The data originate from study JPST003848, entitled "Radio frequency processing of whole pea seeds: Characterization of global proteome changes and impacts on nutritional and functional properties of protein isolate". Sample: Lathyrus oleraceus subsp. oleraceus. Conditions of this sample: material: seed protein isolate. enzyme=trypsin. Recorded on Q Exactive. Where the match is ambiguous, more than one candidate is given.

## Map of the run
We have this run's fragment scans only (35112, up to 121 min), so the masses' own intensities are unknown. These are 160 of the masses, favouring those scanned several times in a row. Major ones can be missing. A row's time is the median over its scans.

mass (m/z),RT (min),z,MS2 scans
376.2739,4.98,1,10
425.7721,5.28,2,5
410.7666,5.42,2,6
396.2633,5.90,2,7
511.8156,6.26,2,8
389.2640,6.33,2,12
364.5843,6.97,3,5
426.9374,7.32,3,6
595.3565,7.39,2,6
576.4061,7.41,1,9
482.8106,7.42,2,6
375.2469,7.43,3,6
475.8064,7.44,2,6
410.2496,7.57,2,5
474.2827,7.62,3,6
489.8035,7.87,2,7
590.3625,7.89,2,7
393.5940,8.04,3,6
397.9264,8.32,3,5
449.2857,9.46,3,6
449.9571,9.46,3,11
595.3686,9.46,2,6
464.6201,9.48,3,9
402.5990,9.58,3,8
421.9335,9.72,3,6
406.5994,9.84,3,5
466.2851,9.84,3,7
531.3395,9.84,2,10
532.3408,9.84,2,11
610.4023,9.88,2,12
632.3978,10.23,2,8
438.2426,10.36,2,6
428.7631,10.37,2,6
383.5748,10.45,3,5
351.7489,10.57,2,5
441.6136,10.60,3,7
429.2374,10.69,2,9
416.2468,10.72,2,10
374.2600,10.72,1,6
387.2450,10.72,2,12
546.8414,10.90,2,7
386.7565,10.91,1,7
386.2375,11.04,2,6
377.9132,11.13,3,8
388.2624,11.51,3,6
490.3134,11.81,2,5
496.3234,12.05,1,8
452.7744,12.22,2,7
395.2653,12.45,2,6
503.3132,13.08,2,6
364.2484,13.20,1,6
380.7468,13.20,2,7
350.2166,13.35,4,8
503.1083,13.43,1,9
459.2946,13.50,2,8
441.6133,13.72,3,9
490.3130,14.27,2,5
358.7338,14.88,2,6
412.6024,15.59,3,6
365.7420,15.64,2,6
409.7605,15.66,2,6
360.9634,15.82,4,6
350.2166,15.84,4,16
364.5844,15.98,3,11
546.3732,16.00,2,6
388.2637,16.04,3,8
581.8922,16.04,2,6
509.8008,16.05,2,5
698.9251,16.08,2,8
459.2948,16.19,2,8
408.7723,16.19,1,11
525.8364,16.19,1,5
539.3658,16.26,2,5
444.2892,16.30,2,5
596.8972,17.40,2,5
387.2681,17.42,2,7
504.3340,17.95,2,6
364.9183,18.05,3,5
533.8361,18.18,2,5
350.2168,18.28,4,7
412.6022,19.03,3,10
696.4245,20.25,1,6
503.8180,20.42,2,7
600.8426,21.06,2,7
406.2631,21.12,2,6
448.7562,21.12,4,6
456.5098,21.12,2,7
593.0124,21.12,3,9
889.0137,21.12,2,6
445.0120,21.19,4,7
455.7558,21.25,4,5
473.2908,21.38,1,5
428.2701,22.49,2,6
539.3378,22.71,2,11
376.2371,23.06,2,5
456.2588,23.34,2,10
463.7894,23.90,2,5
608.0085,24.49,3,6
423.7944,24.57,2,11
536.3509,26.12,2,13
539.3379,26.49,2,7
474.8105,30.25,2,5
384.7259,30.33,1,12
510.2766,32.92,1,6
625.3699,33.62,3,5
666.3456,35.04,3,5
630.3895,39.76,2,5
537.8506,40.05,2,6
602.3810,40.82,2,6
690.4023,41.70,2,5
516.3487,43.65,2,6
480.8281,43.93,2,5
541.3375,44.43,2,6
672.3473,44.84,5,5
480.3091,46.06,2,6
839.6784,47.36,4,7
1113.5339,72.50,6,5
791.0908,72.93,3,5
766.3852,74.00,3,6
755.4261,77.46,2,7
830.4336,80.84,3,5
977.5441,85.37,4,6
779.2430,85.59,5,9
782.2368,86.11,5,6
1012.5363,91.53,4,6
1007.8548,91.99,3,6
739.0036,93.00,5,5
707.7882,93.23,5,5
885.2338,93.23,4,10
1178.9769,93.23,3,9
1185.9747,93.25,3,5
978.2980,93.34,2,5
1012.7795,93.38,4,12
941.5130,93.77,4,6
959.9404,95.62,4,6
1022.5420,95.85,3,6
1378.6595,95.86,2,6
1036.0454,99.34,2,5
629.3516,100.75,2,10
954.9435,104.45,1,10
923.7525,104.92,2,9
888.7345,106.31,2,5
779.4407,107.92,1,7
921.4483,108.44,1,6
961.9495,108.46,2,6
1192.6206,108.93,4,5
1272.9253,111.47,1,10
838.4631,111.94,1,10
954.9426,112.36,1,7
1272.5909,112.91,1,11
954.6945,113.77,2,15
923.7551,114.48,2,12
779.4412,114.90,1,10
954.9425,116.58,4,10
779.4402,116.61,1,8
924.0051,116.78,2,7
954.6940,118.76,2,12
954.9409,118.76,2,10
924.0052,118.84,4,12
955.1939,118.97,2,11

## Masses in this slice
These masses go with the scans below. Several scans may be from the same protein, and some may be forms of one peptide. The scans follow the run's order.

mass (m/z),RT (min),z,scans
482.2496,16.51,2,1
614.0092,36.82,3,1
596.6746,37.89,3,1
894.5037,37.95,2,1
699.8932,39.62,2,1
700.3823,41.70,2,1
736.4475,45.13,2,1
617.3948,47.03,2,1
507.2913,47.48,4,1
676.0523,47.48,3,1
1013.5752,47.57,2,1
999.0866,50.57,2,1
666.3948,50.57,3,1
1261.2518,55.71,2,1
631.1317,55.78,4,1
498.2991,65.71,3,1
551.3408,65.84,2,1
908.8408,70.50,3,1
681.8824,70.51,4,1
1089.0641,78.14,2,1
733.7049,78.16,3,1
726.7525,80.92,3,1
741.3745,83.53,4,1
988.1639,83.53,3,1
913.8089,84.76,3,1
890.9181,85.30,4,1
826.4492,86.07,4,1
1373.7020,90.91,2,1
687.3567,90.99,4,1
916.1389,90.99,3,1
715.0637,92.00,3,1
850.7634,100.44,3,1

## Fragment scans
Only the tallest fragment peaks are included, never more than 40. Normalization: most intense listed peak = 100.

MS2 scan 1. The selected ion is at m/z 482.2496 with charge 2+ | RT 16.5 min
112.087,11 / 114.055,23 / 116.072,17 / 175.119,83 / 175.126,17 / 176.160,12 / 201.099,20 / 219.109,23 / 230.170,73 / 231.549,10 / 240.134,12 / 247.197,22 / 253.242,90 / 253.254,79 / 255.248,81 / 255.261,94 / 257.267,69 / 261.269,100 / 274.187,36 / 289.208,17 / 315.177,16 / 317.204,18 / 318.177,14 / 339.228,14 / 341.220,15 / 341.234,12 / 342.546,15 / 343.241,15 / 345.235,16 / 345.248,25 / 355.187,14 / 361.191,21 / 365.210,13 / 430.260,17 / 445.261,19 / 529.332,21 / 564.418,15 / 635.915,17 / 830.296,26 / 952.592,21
Likeliest peptide: unassigned

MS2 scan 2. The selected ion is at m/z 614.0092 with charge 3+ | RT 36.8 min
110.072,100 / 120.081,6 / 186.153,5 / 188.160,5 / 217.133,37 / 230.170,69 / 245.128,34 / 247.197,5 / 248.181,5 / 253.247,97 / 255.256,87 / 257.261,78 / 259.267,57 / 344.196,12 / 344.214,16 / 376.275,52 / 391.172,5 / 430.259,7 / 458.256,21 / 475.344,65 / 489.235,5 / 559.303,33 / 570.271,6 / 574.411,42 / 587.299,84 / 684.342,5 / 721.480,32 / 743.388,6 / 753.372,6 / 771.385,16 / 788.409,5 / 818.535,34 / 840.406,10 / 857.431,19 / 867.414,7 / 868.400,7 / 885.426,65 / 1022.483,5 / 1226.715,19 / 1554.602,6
Likeliest peptide: (tmt)-NNEPSNHPFVVK(tmt)
Confidence: almost certain
From: Protein disulfide-isomerase (KIW84_052612, A0A9D4WP68)
Peak annotations: 110.072 imm. H; 120.081 imm. F; 217.133 int. PF-CO; 230.170 whole tag; 245.128 int. PF; 344.196 int. PFV; 344.214 b1; 376.275 y1; 430.259 a2; 458.256 b2; 475.344 y2; 559.303 a3; 570.271 b3-NH3; 574.411 y3; 587.299 b3; 721.480 y4; 743.388 a5; 753.372 b5-H2O; 771.385 b5; 818.535 y5; 857.431 a6; 867.414 b6-H2O; 868.400 b6-NH3; 885.426 b6; 1022.483 b7

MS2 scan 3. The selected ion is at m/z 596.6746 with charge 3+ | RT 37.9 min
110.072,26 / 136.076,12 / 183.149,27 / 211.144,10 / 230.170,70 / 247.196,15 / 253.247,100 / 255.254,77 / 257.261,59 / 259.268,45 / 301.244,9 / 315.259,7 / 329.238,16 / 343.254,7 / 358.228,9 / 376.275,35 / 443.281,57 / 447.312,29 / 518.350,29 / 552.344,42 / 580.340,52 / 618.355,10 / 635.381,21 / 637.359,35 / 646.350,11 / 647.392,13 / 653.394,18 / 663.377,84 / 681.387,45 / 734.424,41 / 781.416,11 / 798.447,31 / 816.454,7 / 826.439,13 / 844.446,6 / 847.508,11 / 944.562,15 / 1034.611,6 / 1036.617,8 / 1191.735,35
Likeliest peptide: (tmt)-VNHTYPLSEAAK(tmt)
Confidence: almost certain
From: Probable quinone oxidoreductase (KIW84_076259, A0A9D4VXP2)
Peak annotations: 110.072 imm. H; 136.076 imm. Y; 183.149 int. PL-CO; 211.144 int. PL; 230.170 whole tag; 301.244 a1; 329.238 b1; 376.275 y1; 443.281 b2; 447.312 y2; 518.350 y3; 552.344 a3; 580.340 b3; 647.392 y4; 653.394 a4; 663.377 b4-H2O; 681.387 b4; 734.424 y5; 816.454 a5; 826.439 b5-H2O; 844.446 b5; 847.508 y6; 944.562 y7

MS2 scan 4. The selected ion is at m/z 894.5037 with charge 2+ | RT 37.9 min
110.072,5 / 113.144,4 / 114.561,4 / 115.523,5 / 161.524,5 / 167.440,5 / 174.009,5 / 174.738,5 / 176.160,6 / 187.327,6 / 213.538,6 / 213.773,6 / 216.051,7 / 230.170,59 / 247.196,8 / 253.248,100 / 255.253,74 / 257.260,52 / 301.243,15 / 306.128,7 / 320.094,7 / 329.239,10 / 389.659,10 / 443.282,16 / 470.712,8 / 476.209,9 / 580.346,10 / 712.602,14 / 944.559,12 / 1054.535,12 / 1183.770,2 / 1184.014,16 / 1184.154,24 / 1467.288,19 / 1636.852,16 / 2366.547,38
Same neutral mass as scan 3, at another charge and at about the same time. Shared peaks include that scan's b1, b2, b3 and y7.
Likeliest peptide: (tmt)-VNHTYPLSEAAK(tmt)
Confidence: highly likely
From: Probable quinone oxidoreductase (KIW84_076259, A0A9D4VXP2)
Peak annotations: 110.072 imm. H; 230.170 whole tag; 301.243 a1; 329.239 b1; 443.282 b2; 580.346 b3; 944.559 y7

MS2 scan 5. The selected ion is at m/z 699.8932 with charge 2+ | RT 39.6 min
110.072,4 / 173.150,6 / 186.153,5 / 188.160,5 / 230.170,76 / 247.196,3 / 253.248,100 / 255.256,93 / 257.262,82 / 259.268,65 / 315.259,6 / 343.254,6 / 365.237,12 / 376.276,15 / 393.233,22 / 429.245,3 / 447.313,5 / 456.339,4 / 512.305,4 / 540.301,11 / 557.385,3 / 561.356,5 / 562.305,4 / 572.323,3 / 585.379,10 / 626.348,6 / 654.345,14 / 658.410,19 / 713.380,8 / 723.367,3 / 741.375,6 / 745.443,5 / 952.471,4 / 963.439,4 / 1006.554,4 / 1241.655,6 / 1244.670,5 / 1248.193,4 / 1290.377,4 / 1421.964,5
Likeliest peptide: (tmt)-YFNSPNAK(tmt)
Confidence: almost certain
From: Protein disulfide-isomerase (KIW84_052612, A0A9D4WP68)
Peak annotations: 230.170 whole tag; 365.237 a1; 376.276 y1; 393.233 b1; 447.313 y2; 512.305 a2; 540.301 b2; 561.356 y3; 626.348 a3; 654.345 b3; 658.410 y4; 713.380 a4; 723.367 b4-H2O; 741.375 b4; 745.443 y5; 952.471 b6; 1006.554 y7

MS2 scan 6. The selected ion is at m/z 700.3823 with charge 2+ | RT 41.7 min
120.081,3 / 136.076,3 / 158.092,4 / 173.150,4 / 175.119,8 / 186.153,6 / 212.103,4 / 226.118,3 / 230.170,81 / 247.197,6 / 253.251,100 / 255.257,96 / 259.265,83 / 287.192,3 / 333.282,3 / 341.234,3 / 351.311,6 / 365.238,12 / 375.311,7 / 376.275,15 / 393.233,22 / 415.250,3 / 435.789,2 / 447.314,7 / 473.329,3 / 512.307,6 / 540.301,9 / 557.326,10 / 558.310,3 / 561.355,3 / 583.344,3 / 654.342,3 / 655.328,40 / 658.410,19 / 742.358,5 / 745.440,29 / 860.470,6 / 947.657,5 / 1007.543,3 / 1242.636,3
Relative to scan 5, the neutral mass is about 0.98 Da heavier. Shared peaks include that scan's b1, b2, y1, y2, y3, y4 and y5. Moved by the same mass: that scan's b3 to 655.328, b4 to 742.358, y7 to 1007.543.
Likeliest peptide: (tmt)-YFN(deam)SPNAK(tmt)
Confidence: almost certain
From: Protein disulfide-isomerase (KIW84_052612, A0A9D4WP68)
Peak annotations: 120.081 imm. F; 136.076 imm. Y; 230.170 whole tag; 365.238 a1; 376.275 y1; 393.233 b1; 447.314 y2; 512.307 a2; 540.301 b2; 561.355 y3; 655.328 b3; 658.410 y4; 742.358 b4; 745.440 y5; 860.470 y6; 1007.543 y7

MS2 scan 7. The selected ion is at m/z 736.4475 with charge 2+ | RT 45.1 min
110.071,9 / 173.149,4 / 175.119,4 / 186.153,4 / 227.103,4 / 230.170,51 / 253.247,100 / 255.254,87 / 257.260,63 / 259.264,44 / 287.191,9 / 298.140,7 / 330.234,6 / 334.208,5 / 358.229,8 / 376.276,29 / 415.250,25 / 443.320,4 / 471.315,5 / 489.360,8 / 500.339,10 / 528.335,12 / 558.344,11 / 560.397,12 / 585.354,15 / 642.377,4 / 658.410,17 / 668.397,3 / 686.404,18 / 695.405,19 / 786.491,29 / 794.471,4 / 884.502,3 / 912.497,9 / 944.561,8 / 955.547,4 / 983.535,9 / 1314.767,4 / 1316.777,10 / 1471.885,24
Likeliest peptide: (tmt)-GAGIGTPEAIK(tmt)
Confidence: almost certain
From: Aldehyde dehydrogenase domain-containing protein (KIW84_041706, A0A9D5ASE6)
Peak annotations: 230.170 whole tag; 287.191 b1; 298.140 int. PEA; 330.234 a2; 358.229 b2; 376.276 y1; 415.250 b3; 489.360 y2; 500.339 a4; 528.335 b4; 560.397 y3; 585.354 b5; 658.410 a6; 668.397 b6-H2O; 686.404 b6; 786.491 y5; 884.502 a8; 912.497 b8; 944.561 y7; 955.547 a9; 983.535 b9; 1471.885 prec

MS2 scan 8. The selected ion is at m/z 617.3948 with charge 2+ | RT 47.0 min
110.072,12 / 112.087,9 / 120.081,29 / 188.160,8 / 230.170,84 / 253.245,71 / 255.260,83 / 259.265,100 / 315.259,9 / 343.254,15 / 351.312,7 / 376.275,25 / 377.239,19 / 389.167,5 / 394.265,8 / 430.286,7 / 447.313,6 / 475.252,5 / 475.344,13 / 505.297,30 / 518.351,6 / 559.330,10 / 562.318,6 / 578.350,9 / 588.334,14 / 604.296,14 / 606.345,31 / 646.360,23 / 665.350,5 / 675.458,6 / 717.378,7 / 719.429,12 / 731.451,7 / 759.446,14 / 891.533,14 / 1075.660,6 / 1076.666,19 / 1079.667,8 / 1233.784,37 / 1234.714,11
Likeliest peptide: (tmt)-LSESIVK(tmt)
Confidence: almost certain
From: Protein CutA, chloroplastic (KIW84_051568, A0A9D4WMZ9)
Peak annotations: 230.170 whole tag; 315.259 a1; 343.254 b1; 376.275 y1; 430.286 b2; 475.344 y2; 559.330 b3; 646.360 b4; 675.458 y4; 731.451 a5; 759.446 b5; 891.533 y6; 1233.784 prec

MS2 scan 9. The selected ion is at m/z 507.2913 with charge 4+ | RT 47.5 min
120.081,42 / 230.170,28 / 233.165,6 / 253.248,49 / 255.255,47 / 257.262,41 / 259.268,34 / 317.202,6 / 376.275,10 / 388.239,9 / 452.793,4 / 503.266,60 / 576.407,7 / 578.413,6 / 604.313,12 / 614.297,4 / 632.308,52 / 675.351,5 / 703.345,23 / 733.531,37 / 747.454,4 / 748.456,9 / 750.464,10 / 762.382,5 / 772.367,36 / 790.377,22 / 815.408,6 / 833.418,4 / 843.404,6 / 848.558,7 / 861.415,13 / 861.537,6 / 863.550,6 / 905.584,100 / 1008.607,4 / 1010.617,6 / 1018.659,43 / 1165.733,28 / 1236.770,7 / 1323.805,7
Likeliest peptide: (tmt)-SADEASAFIGDK(tmt)K(tmt)
Confidence: almost certain
From: Protein disulfide-isomerase (KIW84_052612, A0A9D4WP68)
Peak annotations: 120.081 imm. F; 230.170 whole tag; 317.202 b1; 376.275 y1; 388.239 b2; 503.266 b3; 604.313 a4; 614.297 b4-H2O; 632.308 b4; 675.351 a5; 703.345 b5; 733.531 y2; 762.382 a6; 772.367 b6-H2O; 790.377 b6; 833.418 a7; 843.404 b7-H2O; 848.558 y3; 861.415 b7; 905.584 y4; 1018.659 y5; 1165.733 y6; 1236.770 y7; 1323.805 y8

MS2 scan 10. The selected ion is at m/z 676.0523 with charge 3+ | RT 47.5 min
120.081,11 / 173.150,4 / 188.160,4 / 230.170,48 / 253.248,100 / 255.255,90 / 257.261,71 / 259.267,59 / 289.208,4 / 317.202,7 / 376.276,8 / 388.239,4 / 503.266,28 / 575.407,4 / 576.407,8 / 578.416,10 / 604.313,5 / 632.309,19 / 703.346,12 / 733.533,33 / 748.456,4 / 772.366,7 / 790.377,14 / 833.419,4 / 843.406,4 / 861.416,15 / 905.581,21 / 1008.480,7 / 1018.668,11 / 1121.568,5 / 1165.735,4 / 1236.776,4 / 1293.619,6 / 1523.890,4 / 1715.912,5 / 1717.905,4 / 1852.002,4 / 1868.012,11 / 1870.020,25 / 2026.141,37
Same neutral mass as scan 9, at another charge and at about the same time. The peaks in common include scan 9's b6, b7, y1, y2, y4, y5, y6 and y7.
Likeliest peptide: (tmt)-SADEASAFIGDK(tmt)K(tmt)
Confidence: almost certain
From: Protein disulfide-isomerase (KIW84_052612, A0A9D4WP68)
Peak annotations: 120.081 imm. F; 230.170 whole tag; 289.208 a1; 317.202 b1; 376.276 y1; 388.239 b2; 503.266 b3; 604.313 a4; 632.309 b4; 703.346 b5; 733.533 y2; 772.366 b6-H2O; 790.377 b6; 833.419 a7; 843.406 b7-H2O; 861.416 b7; 905.581 y4; 1008.480 b8; 1018.668 y5; 1121.568 b9; 1165.735 y6; 1236.776 y7; 1293.619 b11; 1523.890 y10; 2026.141 prec

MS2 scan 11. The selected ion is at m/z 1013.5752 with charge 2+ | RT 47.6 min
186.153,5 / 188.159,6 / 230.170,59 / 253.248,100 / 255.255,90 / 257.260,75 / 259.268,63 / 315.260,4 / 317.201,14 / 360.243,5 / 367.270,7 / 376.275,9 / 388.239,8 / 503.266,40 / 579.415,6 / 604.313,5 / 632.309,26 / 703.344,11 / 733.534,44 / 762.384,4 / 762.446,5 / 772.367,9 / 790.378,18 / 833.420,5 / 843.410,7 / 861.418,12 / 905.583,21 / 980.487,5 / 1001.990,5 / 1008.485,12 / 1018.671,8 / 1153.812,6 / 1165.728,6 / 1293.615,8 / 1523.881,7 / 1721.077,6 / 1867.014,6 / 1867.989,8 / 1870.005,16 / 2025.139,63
Same neutral mass as scan 9, in a different charge state and at about the same time. Shared peaks include scan 9's b5, b6, b7, y1, y2, y4, y5 and y6.
Likeliest peptide: (tmt)-SADEASAFIGDK(tmt)K(tmt)
Confidence: almost certain
From: Protein disulfide-isomerase (KIW84_052612, A0A9D4WP68)
Peak annotations: 230.170 whole tag; 317.201 b1; 360.243 a2; 376.275 y1; 388.239 b2; 503.266 b3; 604.313 a4; 632.309 b4; 703.344 b5; 733.534 y2; 762.384 a6; 762.446 y10++; 772.367 b6-H2O; 790.378 b6; 833.420 a7; 843.410 b7-H2O; 861.418 b7; 905.583 y4; 980.487 a8; 1008.485 b8; 1018.671 y5; 1165.728 y6; 1293.615 b11; 1523.881 y10

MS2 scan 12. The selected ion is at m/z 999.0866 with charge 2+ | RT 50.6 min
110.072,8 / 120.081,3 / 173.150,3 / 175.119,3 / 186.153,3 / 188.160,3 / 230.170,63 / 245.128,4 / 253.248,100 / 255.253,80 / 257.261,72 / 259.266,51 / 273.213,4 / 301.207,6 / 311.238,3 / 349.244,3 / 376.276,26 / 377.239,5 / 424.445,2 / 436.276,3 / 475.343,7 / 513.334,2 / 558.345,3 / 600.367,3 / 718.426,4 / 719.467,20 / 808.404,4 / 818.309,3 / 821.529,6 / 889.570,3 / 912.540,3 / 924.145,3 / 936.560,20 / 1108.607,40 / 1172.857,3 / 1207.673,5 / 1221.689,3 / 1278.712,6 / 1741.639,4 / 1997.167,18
Likeliest peptide: (tmt)-AYK(tmt)DGDVAPFVK(tmt)
Confidence: almost certain
From: Protein disulfide-isomerase (KIW84_052612, A0A9D4WP68)
Peak annotations: 120.081 imm. F; 230.170 whole tag; 273.213 a1; 301.207 b1; 376.276 y1; 436.276 a2; 475.343 y2; 719.467 y4; 821.529 b3; 889.570 y6; 936.560 b4; 1108.607 b6; 1207.673 b7; 1278.712 b8; 1997.167 prec

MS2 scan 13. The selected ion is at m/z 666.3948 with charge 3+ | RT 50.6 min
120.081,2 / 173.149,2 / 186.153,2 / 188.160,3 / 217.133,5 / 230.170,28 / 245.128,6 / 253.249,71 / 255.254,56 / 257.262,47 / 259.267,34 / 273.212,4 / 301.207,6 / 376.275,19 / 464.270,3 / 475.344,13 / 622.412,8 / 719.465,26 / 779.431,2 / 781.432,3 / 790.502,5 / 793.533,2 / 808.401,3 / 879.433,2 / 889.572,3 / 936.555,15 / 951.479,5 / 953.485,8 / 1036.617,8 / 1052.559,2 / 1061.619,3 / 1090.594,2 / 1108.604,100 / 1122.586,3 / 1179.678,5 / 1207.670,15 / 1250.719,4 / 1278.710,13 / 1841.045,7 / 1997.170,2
The same neutral mass as scan 12, in a different charge state and at about the same time. Shared peaks include scan 12's b4, b6, b7, b8, y1, y2, y4 and y6.
Likeliest peptide: (tmt)-AYK(tmt)DGDVAPFVK(tmt)
Confidence: almost certain
From: Protein disulfide-isomerase (KIW84_052612, A0A9D4WP68)
Peak annotations: 120.081 imm. F; 217.133 int. PF-CO; 230.170 whole tag; 245.128 int. PF; 273.212 a1; 301.207 b1; 376.275 y1; 464.270 b2; 475.344 y2; 622.412 y3; 719.465 y4; 790.502 y5; 793.533 a3; 889.572 y6; 936.555 b4; 1061.619 y8; 1090.594 b6-H2O; 1108.604 b6; 1179.678 a7; 1207.670 b7; 1250.719 a8; 1278.710 b8; 1997.170 prec

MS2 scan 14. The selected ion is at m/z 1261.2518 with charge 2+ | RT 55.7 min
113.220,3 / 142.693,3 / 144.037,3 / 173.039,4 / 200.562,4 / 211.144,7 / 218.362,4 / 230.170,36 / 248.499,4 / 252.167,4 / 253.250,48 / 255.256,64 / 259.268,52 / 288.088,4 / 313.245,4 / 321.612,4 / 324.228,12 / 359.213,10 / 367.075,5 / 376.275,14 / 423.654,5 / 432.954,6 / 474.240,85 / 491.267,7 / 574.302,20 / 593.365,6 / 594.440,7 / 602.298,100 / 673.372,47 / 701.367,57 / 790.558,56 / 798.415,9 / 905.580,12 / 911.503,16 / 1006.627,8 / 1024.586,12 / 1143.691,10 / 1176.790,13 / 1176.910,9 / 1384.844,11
Likeliest peptide: (tmt)-EDQVPLIIIQHTDGK(tmt)K(tmt)
Confidence: almost certain
From: Protein disulfide-isomerase (KIW84_052612, A0A9D4WP68)
Peak annotations: 211.144 int. PL; 230.170 whole tag; 324.228 int. PLI; 359.213 b1; 376.275 y1; 474.240 b2; 574.302 a3; 602.298 b3; 673.372 a4; 701.367 b4; 790.558 y3; 798.415 b5; 905.580 y4; 911.503 b6; 1006.627 y5; 1024.586 b7; 1143.691 y6

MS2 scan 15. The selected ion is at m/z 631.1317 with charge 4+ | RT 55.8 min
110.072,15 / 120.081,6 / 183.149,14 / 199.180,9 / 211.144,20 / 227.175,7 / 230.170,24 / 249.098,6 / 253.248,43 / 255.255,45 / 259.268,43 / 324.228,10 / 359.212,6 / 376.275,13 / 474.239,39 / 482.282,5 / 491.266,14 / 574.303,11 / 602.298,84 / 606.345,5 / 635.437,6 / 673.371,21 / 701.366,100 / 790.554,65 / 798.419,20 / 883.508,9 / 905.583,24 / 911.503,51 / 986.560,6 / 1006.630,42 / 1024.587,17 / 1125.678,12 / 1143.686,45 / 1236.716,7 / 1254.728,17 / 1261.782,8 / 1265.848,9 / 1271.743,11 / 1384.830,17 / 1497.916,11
Same neutral mass as scan 14, at another charge and at about the same time. Shared peaks include that scan's b5, b6, b7, y1, y3, y4, y5 and y6.
Likeliest peptide: (tmt)-EDQVPLIIIQHTDGK(tmt)K(tmt)
Confidence: almost certain
From: Protein disulfide-isomerase (KIW84_052612, A0A9D4WP68)
Peak annotations: 110.072 imm. H; 183.149 int. PL-CO; 199.180 int. LI-CO; 211.144 int. PL; 227.175 int. LI; 230.170 whole tag; 324.228 int. PLI; 359.212 b1; 376.275 y1; 474.239 b2; 574.303 a3; 602.298 b3; 673.371 a4; 701.366 b4; 790.554 y3; 798.419 b5; 883.508 a6; 905.583 y4; 911.503 b6; 1006.630 y5; 1024.587 b7; 1125.678 y6-H2O; 1143.686 y6; 1254.728 y7-NH3; 1271.743 y7; 1384.830 y8; 1497.916 y9

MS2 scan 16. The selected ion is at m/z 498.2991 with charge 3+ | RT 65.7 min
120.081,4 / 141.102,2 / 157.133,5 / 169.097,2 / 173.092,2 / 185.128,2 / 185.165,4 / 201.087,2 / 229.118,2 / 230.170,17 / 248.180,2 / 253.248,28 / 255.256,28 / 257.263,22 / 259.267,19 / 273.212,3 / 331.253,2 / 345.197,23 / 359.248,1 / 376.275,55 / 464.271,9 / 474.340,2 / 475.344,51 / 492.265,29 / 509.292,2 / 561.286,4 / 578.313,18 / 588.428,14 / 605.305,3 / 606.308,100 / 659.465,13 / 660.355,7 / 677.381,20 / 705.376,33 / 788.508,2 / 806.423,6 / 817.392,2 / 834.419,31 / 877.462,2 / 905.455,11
Likeliest peptide: (tmt)-DFNVEALVK(tmt)
Confidence: almost certain
From: Protein disulfide-isomerase (KIW84_052612, A0A9D4WP68)
Peak annotations: 120.081 imm. F; 157.133 int. AL-CO; 173.092 int. EA-CO; 185.128 int. AL; 201.087 int. EA; 229.118 int. VE; 230.170 whole tag; 345.197 b1; 359.248 y1-NH3; 376.275 y1; 464.271 a2; 475.344 y2; 492.265 b2; 578.313 a3; 588.428 y3; 606.308 b3; 659.465 y4; 677.381 a4; 705.376 b4; 788.508 y5; 806.423 a5; 817.392 b5-NH3; 834.419 b5; 877.462 a6; 905.455 b6

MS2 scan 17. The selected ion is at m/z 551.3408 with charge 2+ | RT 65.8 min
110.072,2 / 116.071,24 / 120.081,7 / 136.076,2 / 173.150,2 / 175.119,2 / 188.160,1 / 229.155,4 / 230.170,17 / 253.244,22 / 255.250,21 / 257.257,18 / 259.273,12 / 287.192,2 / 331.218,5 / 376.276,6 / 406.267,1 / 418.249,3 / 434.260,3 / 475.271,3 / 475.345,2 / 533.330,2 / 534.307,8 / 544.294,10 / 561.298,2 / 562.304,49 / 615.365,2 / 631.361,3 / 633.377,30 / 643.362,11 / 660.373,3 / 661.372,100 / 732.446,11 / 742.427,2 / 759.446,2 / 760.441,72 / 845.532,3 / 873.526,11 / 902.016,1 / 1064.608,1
Likeliest peptide: (tmt)-TSGSVVLIP
Confidence: almost certain
From: Probable quinone oxidoreductase (KIW84_076259, A0A9D4VXP2)
Peak annotations: 116.071 y1; 229.155 y2; 230.170 whole tag; 331.218 b1; 418.249 b2; 475.271 b3; 534.307 a4; 544.294 b4-H2O; 562.304 b4; 633.377 a5; 643.362 b5-H2O; 661.372 b5; 732.446 a6; 742.427 b6-H2O; 760.441 b6; 845.532 a7; 873.526 b7

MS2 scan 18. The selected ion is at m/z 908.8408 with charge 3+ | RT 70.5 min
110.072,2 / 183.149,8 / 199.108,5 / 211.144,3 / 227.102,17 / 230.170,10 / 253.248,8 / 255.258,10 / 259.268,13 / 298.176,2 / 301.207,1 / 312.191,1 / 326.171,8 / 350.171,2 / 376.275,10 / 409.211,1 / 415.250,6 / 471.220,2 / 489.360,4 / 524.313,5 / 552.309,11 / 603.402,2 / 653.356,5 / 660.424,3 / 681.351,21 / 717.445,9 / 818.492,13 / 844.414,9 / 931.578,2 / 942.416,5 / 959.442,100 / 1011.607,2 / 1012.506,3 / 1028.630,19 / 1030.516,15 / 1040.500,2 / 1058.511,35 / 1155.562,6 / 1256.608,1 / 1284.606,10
Likeliest peptide: (tmt)-ANHEYDVPEVISLPITGGNLK(tmt)
Confidence: almost certain
From: Protein CutA, chloroplastic (KIW84_051568, A0A9D4WMZ9)
Peak annotations: 110.072 imm. H; 183.149 int. LP-CO; 199.108 int. PE-CO; 211.144 int. LP; 227.102 int. PE; 230.170 whole tag; 298.176 int. SLP; 301.207 b1; 312.191 int. PIT; 326.171 int. VPE; 376.275 y1; 415.250 b2; 471.220 b6-H2O++; 489.360 y2; 524.313 a3; 552.309 b3; 603.402 y3; 653.356 a4; 660.424 y4; 681.351 b4; 717.445 y5; 818.492 y6; 844.414 b5; 931.578 y7; 942.416 b6-NH3; 959.442 b6; 1011.607 y8-NH3; 1028.630 y8; 1030.516 a7; 1040.500 b7-H2O; 1058.511 b7; 1155.562 b8; 1256.608 a9; 1284.606 b9

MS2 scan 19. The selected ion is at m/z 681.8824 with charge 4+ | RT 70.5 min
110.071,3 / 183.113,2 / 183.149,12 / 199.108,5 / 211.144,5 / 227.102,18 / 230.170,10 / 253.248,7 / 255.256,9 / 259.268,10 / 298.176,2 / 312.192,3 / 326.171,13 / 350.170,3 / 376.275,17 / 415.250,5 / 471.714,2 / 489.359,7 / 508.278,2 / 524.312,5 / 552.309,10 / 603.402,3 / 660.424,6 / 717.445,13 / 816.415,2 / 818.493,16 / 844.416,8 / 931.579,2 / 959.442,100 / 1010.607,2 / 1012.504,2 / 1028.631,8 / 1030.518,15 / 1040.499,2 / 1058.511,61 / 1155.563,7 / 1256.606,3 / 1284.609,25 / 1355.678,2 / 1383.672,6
Same neutral mass as scan 18, in a different charge state and at about the same time. The peaks in common include that scan's y1, y2, y3, y4, y5, y6, y7 and y8.
Likeliest peptide: (tmt)-ANHEYDVPEVISLPITGGNLK(tmt)
Confidence: almost certain
From: Protein CutA, chloroplastic (KIW84_051568, A0A9D4WMZ9)
Peak annotations: 110.071 imm. H; 183.149 int. LP-CO; 199.108 int. PE-CO; 211.144 int. LP; 227.102 int. PE; 230.170 whole tag; 298.176 int. SLP; 312.192 int. PIT; 326.171 int. VPE; 376.275 y1; 415.250 b2; 471.714 b6-NH3++; 489.359 y2; 524.312 a3; 552.309 b3; 603.402 y3; 660.424 y4; 717.445 y5; 816.415 a5; 818.493 y6; 844.416 b5; 931.579 y7; 959.442 b6; 1028.631 y8; 1030.518 a7; 1040.499 b7-H2O; 1058.511 b7; 1155.563 b8; 1256.606 a9; 1284.609 b9; 1355.678 a10; 1383.672 b10

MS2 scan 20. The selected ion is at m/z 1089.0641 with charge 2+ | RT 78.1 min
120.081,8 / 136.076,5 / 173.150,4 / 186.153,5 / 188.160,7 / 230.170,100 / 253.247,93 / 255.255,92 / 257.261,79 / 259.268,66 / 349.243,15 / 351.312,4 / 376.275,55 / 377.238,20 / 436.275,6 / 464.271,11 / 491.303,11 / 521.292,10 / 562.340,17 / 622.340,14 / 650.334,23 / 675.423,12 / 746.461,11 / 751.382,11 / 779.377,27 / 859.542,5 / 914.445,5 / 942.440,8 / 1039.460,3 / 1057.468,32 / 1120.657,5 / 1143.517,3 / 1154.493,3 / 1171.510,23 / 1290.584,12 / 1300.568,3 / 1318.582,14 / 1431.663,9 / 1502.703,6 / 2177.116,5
Likeliest peptide: (tmt)-FSGEEYDNFLALADK(tmt)
Confidence: almost certain
From: Protein disulfide-isomerase (KIW84_052612, A0A9D4WP68)
Peak annotations: 120.081 imm. F; 136.076 imm. Y; 230.170 whole tag; 349.243 a1; 376.275 y1; 377.238 b1; 436.275 a2; 464.271 b2; 491.303 y2; 521.292 b3; 562.340 y3; 622.340 a4; 650.334 b4; 675.423 y4; 746.461 y5; 751.382 a5; 779.377 b5; 859.542 y6; 914.445 a6; 942.440 b6; 1039.460 b7-H2O; 1057.468 b7; 1120.657 y8; 1143.517 a8; 1154.493 b8-NH3; 1171.510 b8; 1290.584 a9; 1300.568 b9-H2O; 1318.582 b9; 1431.663 b10; 1502.703 b11; 2177.116 prec

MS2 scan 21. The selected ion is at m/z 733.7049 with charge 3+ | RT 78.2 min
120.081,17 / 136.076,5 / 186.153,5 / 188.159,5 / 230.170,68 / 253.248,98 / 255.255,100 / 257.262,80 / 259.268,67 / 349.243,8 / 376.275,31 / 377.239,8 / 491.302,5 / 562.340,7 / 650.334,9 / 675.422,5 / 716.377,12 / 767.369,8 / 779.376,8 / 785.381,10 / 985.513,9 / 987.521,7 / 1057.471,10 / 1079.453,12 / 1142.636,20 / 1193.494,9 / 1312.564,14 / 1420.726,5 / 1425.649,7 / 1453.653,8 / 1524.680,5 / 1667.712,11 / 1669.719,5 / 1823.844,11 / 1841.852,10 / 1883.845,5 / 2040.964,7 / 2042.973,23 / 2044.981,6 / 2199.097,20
Against scan 20, the neutral mass is about 21.98 Da heavier. Recurring here: scan 20's b1, b4, b5, y1, y2, y3 and y4. Shifted by that mass: that scan's b7 to 1079.453, b8 to 1193.494, b10 to 1453.653, b11 to 1524.680.
Likeliest peptide: (tmt)-FSGEEYDNFLALADK(tmt) + a sodium ion in place of a proton (+21.982 Da) (site open)
Confidence: highly likely
From: Protein disulfide-isomerase (KIW84_052612, A0A9D4WP68)
Peak annotations: 120.081 imm. F; 136.076 imm. Y; 230.170 whole tag; 349.243 a1; 376.275 y1; 377.239 b1; 491.302 y2; 562.340 y3; 650.334 b4; 675.422 y4; 779.376 b5; 1079.453 b7; 1193.494 b8; 1420.726 y10; 1425.649 a10; 1453.653 b10; 1524.680 b11; 1823.844 b14; 2199.097 prec

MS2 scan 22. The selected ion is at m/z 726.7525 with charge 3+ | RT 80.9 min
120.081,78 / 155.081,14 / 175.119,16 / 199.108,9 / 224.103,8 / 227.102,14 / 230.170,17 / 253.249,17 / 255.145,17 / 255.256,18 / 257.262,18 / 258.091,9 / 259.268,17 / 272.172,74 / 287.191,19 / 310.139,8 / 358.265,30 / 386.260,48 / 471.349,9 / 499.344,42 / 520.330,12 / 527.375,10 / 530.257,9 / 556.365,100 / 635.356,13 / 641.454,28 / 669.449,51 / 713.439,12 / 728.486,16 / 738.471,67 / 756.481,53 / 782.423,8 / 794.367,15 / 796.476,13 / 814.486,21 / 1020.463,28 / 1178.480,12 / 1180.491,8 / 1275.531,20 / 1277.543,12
Likeliest peptide: (tmt)-VVVGETLQEIVFN(deam)SGK(tmt)
Confidence: highly likely
From: Protein disulfide-isomerase (KIW84_052612, A0A9D4WP68)
Peak annotations: 120.081 imm. F; 230.170 whole tag; 358.265 y1-H2O; 520.330 y3; 527.375 b3; 635.356 y4; 713.439 b5; 782.423 y5; 796.476 b6-H2O; 814.486 b6

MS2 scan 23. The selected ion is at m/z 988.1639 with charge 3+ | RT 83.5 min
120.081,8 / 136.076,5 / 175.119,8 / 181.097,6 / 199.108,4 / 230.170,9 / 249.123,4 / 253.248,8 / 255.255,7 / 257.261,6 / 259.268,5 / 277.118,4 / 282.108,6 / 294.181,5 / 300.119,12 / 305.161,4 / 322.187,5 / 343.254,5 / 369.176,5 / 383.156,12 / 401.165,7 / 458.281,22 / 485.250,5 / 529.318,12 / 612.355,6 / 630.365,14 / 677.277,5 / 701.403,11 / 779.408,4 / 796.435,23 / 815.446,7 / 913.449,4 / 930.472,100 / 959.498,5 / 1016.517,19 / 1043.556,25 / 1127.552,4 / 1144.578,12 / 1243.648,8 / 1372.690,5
Likeliest peptide: (tmt)-LDATANDIPSDTFEVQGYPTLYFR
Confidence: almost certain
From: Protein disulfide-isomerase (KIW84_052612, A0A9D4WP68)
Peak annotations: 120.081 imm. F; 136.076 imm. Y; 175.119 y1; 181.097 int. PT-H2O; 199.108 int. PT; 230.170 whole tag; 249.123 int. TF; 277.118 int. FE; 282.108 int. PSD-H2O; 300.119 int. PSD; 305.161 y2-NH3; 322.187 y2; 343.254 b1; 401.165 int. PSDT; 458.281 b2; 485.250 y3; 529.318 b3; 612.355 b4-H2O; 630.365 b4; 677.277 int. PSDTFE; 701.403 b5; 779.408 y6-NH3; 796.435 y6; 815.446 b6; 913.449 b7-NH3; 930.472 b7; 959.498 y7; 1016.517 y8; 1043.556 b8; 1127.552 y9-NH3; 1144.578 y9; 1243.648 y10; 1372.690 y11

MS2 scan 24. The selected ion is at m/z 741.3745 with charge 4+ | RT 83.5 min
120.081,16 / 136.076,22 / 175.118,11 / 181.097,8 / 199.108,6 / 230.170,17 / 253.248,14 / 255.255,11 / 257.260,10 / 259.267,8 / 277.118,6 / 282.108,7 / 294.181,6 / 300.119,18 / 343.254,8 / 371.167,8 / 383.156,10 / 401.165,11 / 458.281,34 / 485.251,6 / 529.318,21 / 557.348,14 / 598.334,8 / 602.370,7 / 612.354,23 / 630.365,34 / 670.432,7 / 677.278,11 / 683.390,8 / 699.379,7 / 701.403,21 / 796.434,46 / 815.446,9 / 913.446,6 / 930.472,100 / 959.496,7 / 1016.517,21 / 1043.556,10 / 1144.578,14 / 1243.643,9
Same neutral mass as scan 23, in a different charge state and at about the same time. Recurring here: scan 23's b8, y1, y3, y6, y7, y8, y9 and y10.
Likeliest peptide: (tmt)-LDATANDIPSDTFEVQGYPTLYFR
Confidence: almost certain
From: Protein disulfide-isomerase (KIW84_052612, A0A9D4WP68)
Peak annotations: 120.081 imm. F; 136.076 imm. Y; 175.118 y1; 181.097 int. PT-H2O; 199.108 int. PT; 230.170 whole tag; 277.118 int. FE; 282.108 int. PSD-H2O; 300.119 int. PSD; 343.254 b1; 401.165 int. PSDT; 458.281 b2; 485.251 y3; 529.318 b3; 598.334 y4; 602.370 a4; 612.354 b4-H2O; 630.365 b4; 677.278 int. PSDTFE; 683.390 b5-H2O; 699.379 y5; 701.403 b5; 796.434 y6; 815.446 b6; 913.446 b7-NH3; 930.472 b7; 959.496 y7; 1016.517 y8; 1043.556 b8; 1144.578 y9; 1243.643 y10

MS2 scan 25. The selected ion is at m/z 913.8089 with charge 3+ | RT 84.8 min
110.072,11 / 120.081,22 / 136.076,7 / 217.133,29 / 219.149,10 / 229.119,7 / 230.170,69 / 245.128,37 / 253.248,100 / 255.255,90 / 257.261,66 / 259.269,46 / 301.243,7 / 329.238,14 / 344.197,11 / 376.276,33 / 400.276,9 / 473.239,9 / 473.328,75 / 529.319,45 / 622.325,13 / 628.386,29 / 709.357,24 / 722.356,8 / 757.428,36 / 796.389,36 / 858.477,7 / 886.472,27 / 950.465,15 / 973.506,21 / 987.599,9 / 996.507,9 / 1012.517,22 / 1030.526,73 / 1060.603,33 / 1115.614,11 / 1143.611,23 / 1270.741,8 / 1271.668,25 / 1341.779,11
Likeliest peptide: [+229.1629]-VAEVEESGIQPFVESLSSC[+45.9877]PK[+229.1629]
Confidence: highly likely
From: Aldehyde dehydrogenase domain-containing protein (KIW84_041706, A0A9D5ASE6)
Peak annotations: 120.081 imm. F; 217.133 int. PF-CO; 229.119 int. EV; 230.170 whole tag; 245.128 int. PF; 301.243 a1; 329.238 b1; 344.197 int. PFV; 376.276 y1; 400.276 b2; 473.239 int. PFVE; 473.328 y2; 529.319 b3; 622.325 y3; 628.386 b4; 709.357 y4; 757.428 b5; 796.389 y5; 858.477 a6; 886.472 b6; 973.506 b7; 996.507 y7; 1012.517 b8-H2O; 1030.526 b8; 1115.614 a9; 1143.611 b9; 1271.668 b10

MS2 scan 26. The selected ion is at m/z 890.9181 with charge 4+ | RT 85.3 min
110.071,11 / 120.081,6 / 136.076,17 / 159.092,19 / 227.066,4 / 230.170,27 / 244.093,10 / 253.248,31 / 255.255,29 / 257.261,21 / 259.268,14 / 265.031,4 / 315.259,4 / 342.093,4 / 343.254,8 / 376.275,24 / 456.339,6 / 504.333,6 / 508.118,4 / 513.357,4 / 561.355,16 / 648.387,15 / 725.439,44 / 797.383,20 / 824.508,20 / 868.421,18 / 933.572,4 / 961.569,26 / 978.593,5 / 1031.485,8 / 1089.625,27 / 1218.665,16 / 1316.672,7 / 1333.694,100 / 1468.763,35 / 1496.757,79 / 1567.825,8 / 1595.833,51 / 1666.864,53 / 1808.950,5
Likeliest peptide: [+229.1629]-ILGPDVHQEDYVAWVC[+45.9877]DQDAYAC[+45.9877]SGQK[+229.1629]
Confidence: highly likely
From: Aldehyde dehydrogenase domain-containing protein (KIW84_041706, A0A9D5ASE6)
Peak annotations: 110.071 imm. H; 136.076 imm. Y; 159.092 imm. W; 230.170 whole tag; 244.093 int. DQ; 265.031 int. C[+45.9877]D; 315.259 a1; 343.254 b1; 376.275 y1; 456.339 b2; 504.333 y2; 508.118 int. C[+45.9877]DQD; 513.357 b3; 561.355 y3; 648.387 y4; 725.439 b5; 797.383 y5; 824.508 b6; 868.421 y6; 933.572 a7; 961.569 b7; 1031.485 y7; 1089.625 b8; 1218.665 b9; 1316.672 b10-NH3; 1333.694 b10; 1468.763 a11; 1496.757 b11; 1567.825 a12; 1595.833 b12; 1666.864 b13

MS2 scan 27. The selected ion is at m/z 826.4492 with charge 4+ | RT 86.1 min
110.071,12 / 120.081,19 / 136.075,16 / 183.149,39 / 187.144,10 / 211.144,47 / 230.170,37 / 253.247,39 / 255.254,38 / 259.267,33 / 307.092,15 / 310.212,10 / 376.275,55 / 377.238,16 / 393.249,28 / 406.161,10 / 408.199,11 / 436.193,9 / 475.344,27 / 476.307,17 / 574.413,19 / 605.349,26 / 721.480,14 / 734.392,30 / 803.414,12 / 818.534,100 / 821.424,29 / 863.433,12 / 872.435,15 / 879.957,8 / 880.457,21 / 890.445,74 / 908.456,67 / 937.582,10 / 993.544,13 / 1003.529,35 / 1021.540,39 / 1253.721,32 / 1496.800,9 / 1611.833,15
Likeliest peptide: (tmt)-FVEESSIPLVTIFNNEPSDHPFVVK(tmt)
Confidence: almost certain
From: Protein disulfide-isomerase (KIW84_052612, A0A9D4WP68) (or a close relative)
Peak annotations: 110.071 imm. H; 120.081 imm. F; 183.149 int. IP-CO; 211.144 int. IP; 230.170 whole tag; 310.212 int. PLV; 376.275 y1; 377.238 b1; 475.344 y2; 476.307 b2; 574.413 y3; 605.349 b3; 721.480 y4; 734.392 b4; 803.414 b5-H2O; 818.534 y5; 821.424 b5; 879.957 y13++; 880.457 a6; 890.445 b6-H2O; 908.456 b6; 993.544 a7; 1003.529 b7-H2O; 1021.540 b7; 1611.833 y12

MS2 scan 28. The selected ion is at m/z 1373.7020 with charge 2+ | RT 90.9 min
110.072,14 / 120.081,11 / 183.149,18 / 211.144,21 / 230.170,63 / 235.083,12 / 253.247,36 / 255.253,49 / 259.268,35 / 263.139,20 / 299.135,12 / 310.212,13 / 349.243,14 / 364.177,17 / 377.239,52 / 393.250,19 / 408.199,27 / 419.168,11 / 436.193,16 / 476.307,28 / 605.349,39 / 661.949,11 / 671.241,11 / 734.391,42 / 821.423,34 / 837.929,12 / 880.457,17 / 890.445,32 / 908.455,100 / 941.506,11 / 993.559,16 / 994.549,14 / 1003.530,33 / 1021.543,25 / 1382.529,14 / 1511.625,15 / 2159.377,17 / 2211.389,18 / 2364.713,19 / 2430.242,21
Likeliest peptide: (tmt)-FVEESSIPLVTIFNNEPSNHPF
Confidence: highly likely
From: Protein disulfide-isomerase (KIW84_052612, A0A9D4WP68)
Peak annotations: 110.072 imm. H; 120.081 imm. F; 183.149 int. IP-CO; 211.144 int. IP; 230.170 whole tag; 263.139 y2; 299.135 int. PSN; 310.212 int. PLV; 349.243 a1; 377.239 b1; 436.193 int. PSNH; 476.307 b2; 605.349 b3; 734.391 b4; 821.423 b5; 880.457 a6; 890.445 b6-H2O; 908.455 b6; 1003.530 b7-H2O; 1021.543 b7

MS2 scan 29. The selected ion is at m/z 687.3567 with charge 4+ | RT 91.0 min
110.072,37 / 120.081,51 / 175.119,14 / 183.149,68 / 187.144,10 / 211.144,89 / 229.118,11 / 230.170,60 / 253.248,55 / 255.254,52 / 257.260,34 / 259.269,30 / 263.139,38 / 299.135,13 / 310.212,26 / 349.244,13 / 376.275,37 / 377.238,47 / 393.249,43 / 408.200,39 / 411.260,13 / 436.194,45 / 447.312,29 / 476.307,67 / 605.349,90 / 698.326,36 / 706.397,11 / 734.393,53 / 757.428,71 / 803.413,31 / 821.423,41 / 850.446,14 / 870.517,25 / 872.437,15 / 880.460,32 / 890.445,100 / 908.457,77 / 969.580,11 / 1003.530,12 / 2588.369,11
The same neutral mass as scan 28, in a different charge state and at about the same time. Shared peaks include that scan's b1, b2, b3, b4, b5, b6 and y2.
Likeliest peptide: (tmt)-FVEESSIPLVTIFNNEPSNHPF
Confidence: highly likely
From: Protein disulfide-isomerase (KIW84_052612, A0A9D4WP68)
Peak annotations: 110.072 imm. H; 120.081 imm. F; 183.149 int. IP-CO; 211.144 int. IP; 229.118 int. VE; 230.170 whole tag; 263.139 y2; 299.135 int. PSN; 310.212 int. PLV; 349.244 a1; 377.238 b1; 411.260 int. SIPL; 436.194 int. PSNH; 476.307 b2; 605.349 b3; 698.326 y6; 706.397 a4; 734.393 b4; 803.413 b5-H2O; 821.423 b5; 880.460 a6; 890.445 b6-H2O; 908.457 b6; 1003.530 b7-H2O

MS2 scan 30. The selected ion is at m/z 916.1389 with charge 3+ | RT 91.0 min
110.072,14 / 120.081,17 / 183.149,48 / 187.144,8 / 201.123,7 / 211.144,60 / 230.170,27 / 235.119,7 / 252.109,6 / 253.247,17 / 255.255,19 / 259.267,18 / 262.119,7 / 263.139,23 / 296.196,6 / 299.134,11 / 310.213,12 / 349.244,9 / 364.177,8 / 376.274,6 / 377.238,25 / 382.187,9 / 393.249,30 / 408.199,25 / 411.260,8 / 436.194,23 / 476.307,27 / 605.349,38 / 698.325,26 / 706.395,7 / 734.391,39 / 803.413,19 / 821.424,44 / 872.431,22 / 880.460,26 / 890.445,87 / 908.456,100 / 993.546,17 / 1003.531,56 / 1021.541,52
The same neutral mass as scan 29, in a different charge state and at about the same time. The peaks in common include that scan's b1, b2, b3, b4, b5, b6, y2 and y6.
Likeliest peptide: (tmt)-FVEESSIPLVTIFNNEPSNHPF
Confidence: highly likely
From: Protein disulfide-isomerase (KIW84_052612, A0A9D4WP68)
Peak annotations: 110.072 imm. H; 120.081 imm. F; 183.149 int. IP-CO; 201.123 int. SI; 211.144 int. IP; 230.170 whole tag; 235.119 int. HP; 252.109 int. NH; 262.119 int. FN; 263.139 y2; 299.134 int. PSN; 310.213 int. PLV; 349.244 a1; 377.238 b1; 382.187 y3-H2O; 411.260 int. SIPL; 436.194 int. PSNH; 476.307 b2; 605.349 b3; 698.325 y6; 706.395 a4; 734.391 b4; 803.413 b5-H2O; 821.424 b5; 880.460 a6; 890.445 b6-H2O; 908.456 b6; 993.546 a7; 1003.531 b7-H2O; 1021.541 b7

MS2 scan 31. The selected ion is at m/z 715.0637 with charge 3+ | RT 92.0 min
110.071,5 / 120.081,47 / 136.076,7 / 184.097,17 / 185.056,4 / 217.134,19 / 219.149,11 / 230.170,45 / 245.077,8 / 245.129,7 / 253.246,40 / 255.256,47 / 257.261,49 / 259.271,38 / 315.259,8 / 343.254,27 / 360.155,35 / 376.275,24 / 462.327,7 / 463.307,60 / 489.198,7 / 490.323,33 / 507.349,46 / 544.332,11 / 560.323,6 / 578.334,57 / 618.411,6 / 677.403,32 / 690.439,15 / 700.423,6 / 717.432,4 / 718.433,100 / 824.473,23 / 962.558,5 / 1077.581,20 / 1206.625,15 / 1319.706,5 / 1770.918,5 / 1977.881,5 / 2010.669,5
Likeliest peptide: (tmt)-LFK(succ)PFDELFVDSK(tmt)
Confidence: highly likely
From: Protein disulfide-isomerase (KIW84_052612, A0A9D4WP68)
Peak annotations: 120.081 imm. F; 217.134 int. PF-CO; 230.170 whole tag; 245.077 int. DE; 245.129 int. PF; 315.259 a1; 343.254 b1; 360.155 int. PFD; 376.275 y1; 462.327 a2; 463.307 y2; 489.198 int. PFDE; 490.323 b2; 560.323 y3-H2O; 578.334 y3; 677.403 y4; 690.439 a3; 700.423 b3-H2O; 718.433 b3; 824.473 y5; 962.558 b5; 1077.581 b6; 1206.625 b7; 1319.706 b8

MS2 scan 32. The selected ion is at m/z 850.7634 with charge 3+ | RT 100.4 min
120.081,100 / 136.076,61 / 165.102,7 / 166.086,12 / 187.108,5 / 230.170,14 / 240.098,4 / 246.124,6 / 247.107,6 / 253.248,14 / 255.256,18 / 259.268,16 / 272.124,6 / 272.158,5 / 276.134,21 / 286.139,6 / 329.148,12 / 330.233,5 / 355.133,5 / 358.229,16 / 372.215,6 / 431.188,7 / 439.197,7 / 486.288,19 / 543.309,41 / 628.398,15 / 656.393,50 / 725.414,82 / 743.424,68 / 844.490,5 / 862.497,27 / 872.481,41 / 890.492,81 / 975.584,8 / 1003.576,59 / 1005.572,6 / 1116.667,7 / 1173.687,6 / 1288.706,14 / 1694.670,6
Likeliest peptide: (tmt)-QQGISFLIGDVESSQGAFQYF
Confidence: almost certain
From: Protein disulfide-isomerase (KIW84_052612, A0A9D4WP68)
Peak annotations: 120.081 imm. F; 136.076 imm. Y; 166.086 y1; 230.170 whole tag; 272.124 int. GDV; 276.134 int. FQ; 286.139 int. IGD; 329.148 y2; 330.233 a1; 358.229 b1; 439.197 y3-H2O; 486.288 b2; 543.309 b3; 628.398 a4; 656.393 b4; 725.414 b5-H2O; 743.424 b5; 862.497 a6; 872.481 b6-H2O; 890.492 b6; 975.584 a7; 1003.576 b7; 1116.667 b8; 1173.687 b9; 1288.706 b10

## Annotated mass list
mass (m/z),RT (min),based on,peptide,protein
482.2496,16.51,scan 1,unknown,-
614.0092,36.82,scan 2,(tmt)-NNEPSNHPFVVK(tmt),Protein disulfide-isomerase (A0A9D4WP68)
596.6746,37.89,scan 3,(tmt)-VNHTYPLSEAAK(tmt),Probable quinone oxidoreductase (A0A9D4VXP2)
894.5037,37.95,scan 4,(tmt)-VNHTYPLSEAAK(tmt),Probable quinone oxidoreductase (A0A9D4VXP2)
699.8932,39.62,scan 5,(tmt)-YFNSPNAK(tmt),Protein disulfide-isomerase (A0A9D4WP68)
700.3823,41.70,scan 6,(tmt)-YFN(deam)SPNAK(tmt),Protein disulfide-isomerase (A0A9D4WP68)
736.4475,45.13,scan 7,(tmt)-GAGIGTPEAIK(tmt),Aldehyde dehydrogenase domain-containing protein (A0A9D5ASE6)
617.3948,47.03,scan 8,(tmt)-LSESIVK(tmt),"Protein CutA, chloroplastic (A0A9D4WMZ9)"
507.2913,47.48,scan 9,(tmt)-SADEASAFIGDK(tmt)K(tmt),Protein disulfide-isomerase (A0A9D4WP68)
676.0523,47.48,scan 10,(tmt)-SADEASAFIGDK(tmt)K(tmt),Protein disulfide-isomerase (A0A9D4WP68)
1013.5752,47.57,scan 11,(tmt)-SADEASAFIGDK(tmt)K(tmt),Protein disulfide-isomerase (A0A9D4WP68)
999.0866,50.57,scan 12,(tmt)-AYK(tmt)DGDVAPFVK(tmt),Protein disulfide-isomerase (A0A9D4WP68)
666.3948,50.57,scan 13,(tmt)-AYK(tmt)DGDVAPFVK(tmt),Protein disulfide-isomerase (A0A9D4WP68)
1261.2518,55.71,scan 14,(tmt)-EDQVPLIIIQHTDGK(tmt)K(tmt),Protein disulfide-isomerase (A0A9D4WP68)
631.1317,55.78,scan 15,(tmt)-EDQVPLIIIQHTDGK(tmt)K(tmt),Protein disulfide-isomerase (A0A9D4WP68)
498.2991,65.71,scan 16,(tmt)-DFNVEALVK(tmt),Protein disulfide-isomerase (A0A9D4WP68)
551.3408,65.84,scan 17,(tmt)-TSGSVVLIP,Probable quinone oxidoreductase (A0A9D4VXP2)
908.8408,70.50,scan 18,(tmt)-ANHEYDVPEVISLPITGGNLK(tmt),"Protein CutA, chloroplastic (A0A9D4WMZ9)"
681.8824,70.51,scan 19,(tmt)-ANHEYDVPEVISLPITGGNLK(tmt),"Protein CutA, chloroplastic (A0A9D4WMZ9)"
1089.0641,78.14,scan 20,(tmt)-FSGEEYDNFLALADK(tmt),Protein disulfide-isomerase (A0A9D4WP68)
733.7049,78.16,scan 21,"(tmt)-FSGEEYDNFLALADK(tmt), carrying a sodium ion in place of a proton (+21.982 Da) at an undetermined site",Protein disulfide-isomerase (A0A9D4WP68)
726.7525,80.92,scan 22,(tmt)-VVVGETLQEIVFN(deam)SGK(tmt),Protein disulfide-isomerase (A0A9D4WP68)
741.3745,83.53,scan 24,(tmt)-LDATANDIPSDTFEVQGYPTLYFR,Protein disulfide-isomerase (A0A9D4WP68)
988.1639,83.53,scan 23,(tmt)-LDATANDIPSDTFEVQGYPTLYFR,Protein disulfide-isomerase (A0A9D4WP68)
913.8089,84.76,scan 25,[+229.1629]-VAEVEESGIQPFVESLSSC[+45.9877]PK[+229.1629],Aldehyde dehydrogenase domain-containing protein (A0A9D5ASE6)
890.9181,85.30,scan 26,[+229.1629]-ILGPDVHQEDYVAWVC[+45.9877]DQDAYAC[+45.9877]SGQK[+229.1629],Aldehyde dehydrogenase domain-containing protein (A0A9D5ASE6)
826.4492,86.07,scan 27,(tmt)-FVEESSIPLVTIFNNEPSDHPFVVK(tmt),Protein disulfide-isomerase (A0A9D4WP68) (or a close relative)
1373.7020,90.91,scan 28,(tmt)-FVEESSIPLVTIFNNEPSNHPF,Protein disulfide-isomerase (A0A9D4WP68)
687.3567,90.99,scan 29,(tmt)-FVEESSIPLVTIFNNEPSNHPF,Protein disulfide-isomerase (A0A9D4WP68)
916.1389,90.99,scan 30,(tmt)-FVEESSIPLVTIFNNEPSNHPF,Protein disulfide-isomerase (A0A9D4WP68)
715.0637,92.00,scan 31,(tmt)-LFK(succ)PFDELFVDSK(tmt),Protein disulfide-isomerase (A0A9D4WP68)
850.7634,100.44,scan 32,(tmt)-QQGISFLIGDVESSQGAFQYF,Protein disulfide-isomerase (A0A9D4WP68)

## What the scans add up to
- Scans 2, 5, 6, 9, 10, 11, 12, 13, 14, 15, 16, 20, 21, 22, 23, 24, 27, 28, 29, 30, 31 and 32: 13 peptides of Protein disulfide-isomerase (KIW84_052612, A0A9D4WP68). These scans cover residues 150-162, 172-186, 216-270, 298-318, 322-337, 354-365, 379-394 and 433-456 of its 510 residues. 1 of the peptides could also come from a close relative.
- Scans 3, 4 and 17: 2 peptides of Probable quinone oxidoreductase (KIW84_076259, A0A9D4VXP2). These scans cover residues 345-356 and 366-374 of its 374 residues.
- Scans 7, 25 and 26: 3 peptides of Aldehyde dehydrogenase domain-containing protein (KIW84_041706, A0A9D5ASE6). These scans cover residues 81-101, 308-334 and 519-529 of its 555 residues.
- Scans 8, 18 and 19: 2 peptides of Protein CutA, chloroplastic (KIW84_051568, A0A9D4WMZ9). These scans cover residues 106-112 and 161-181 of its 192 residues.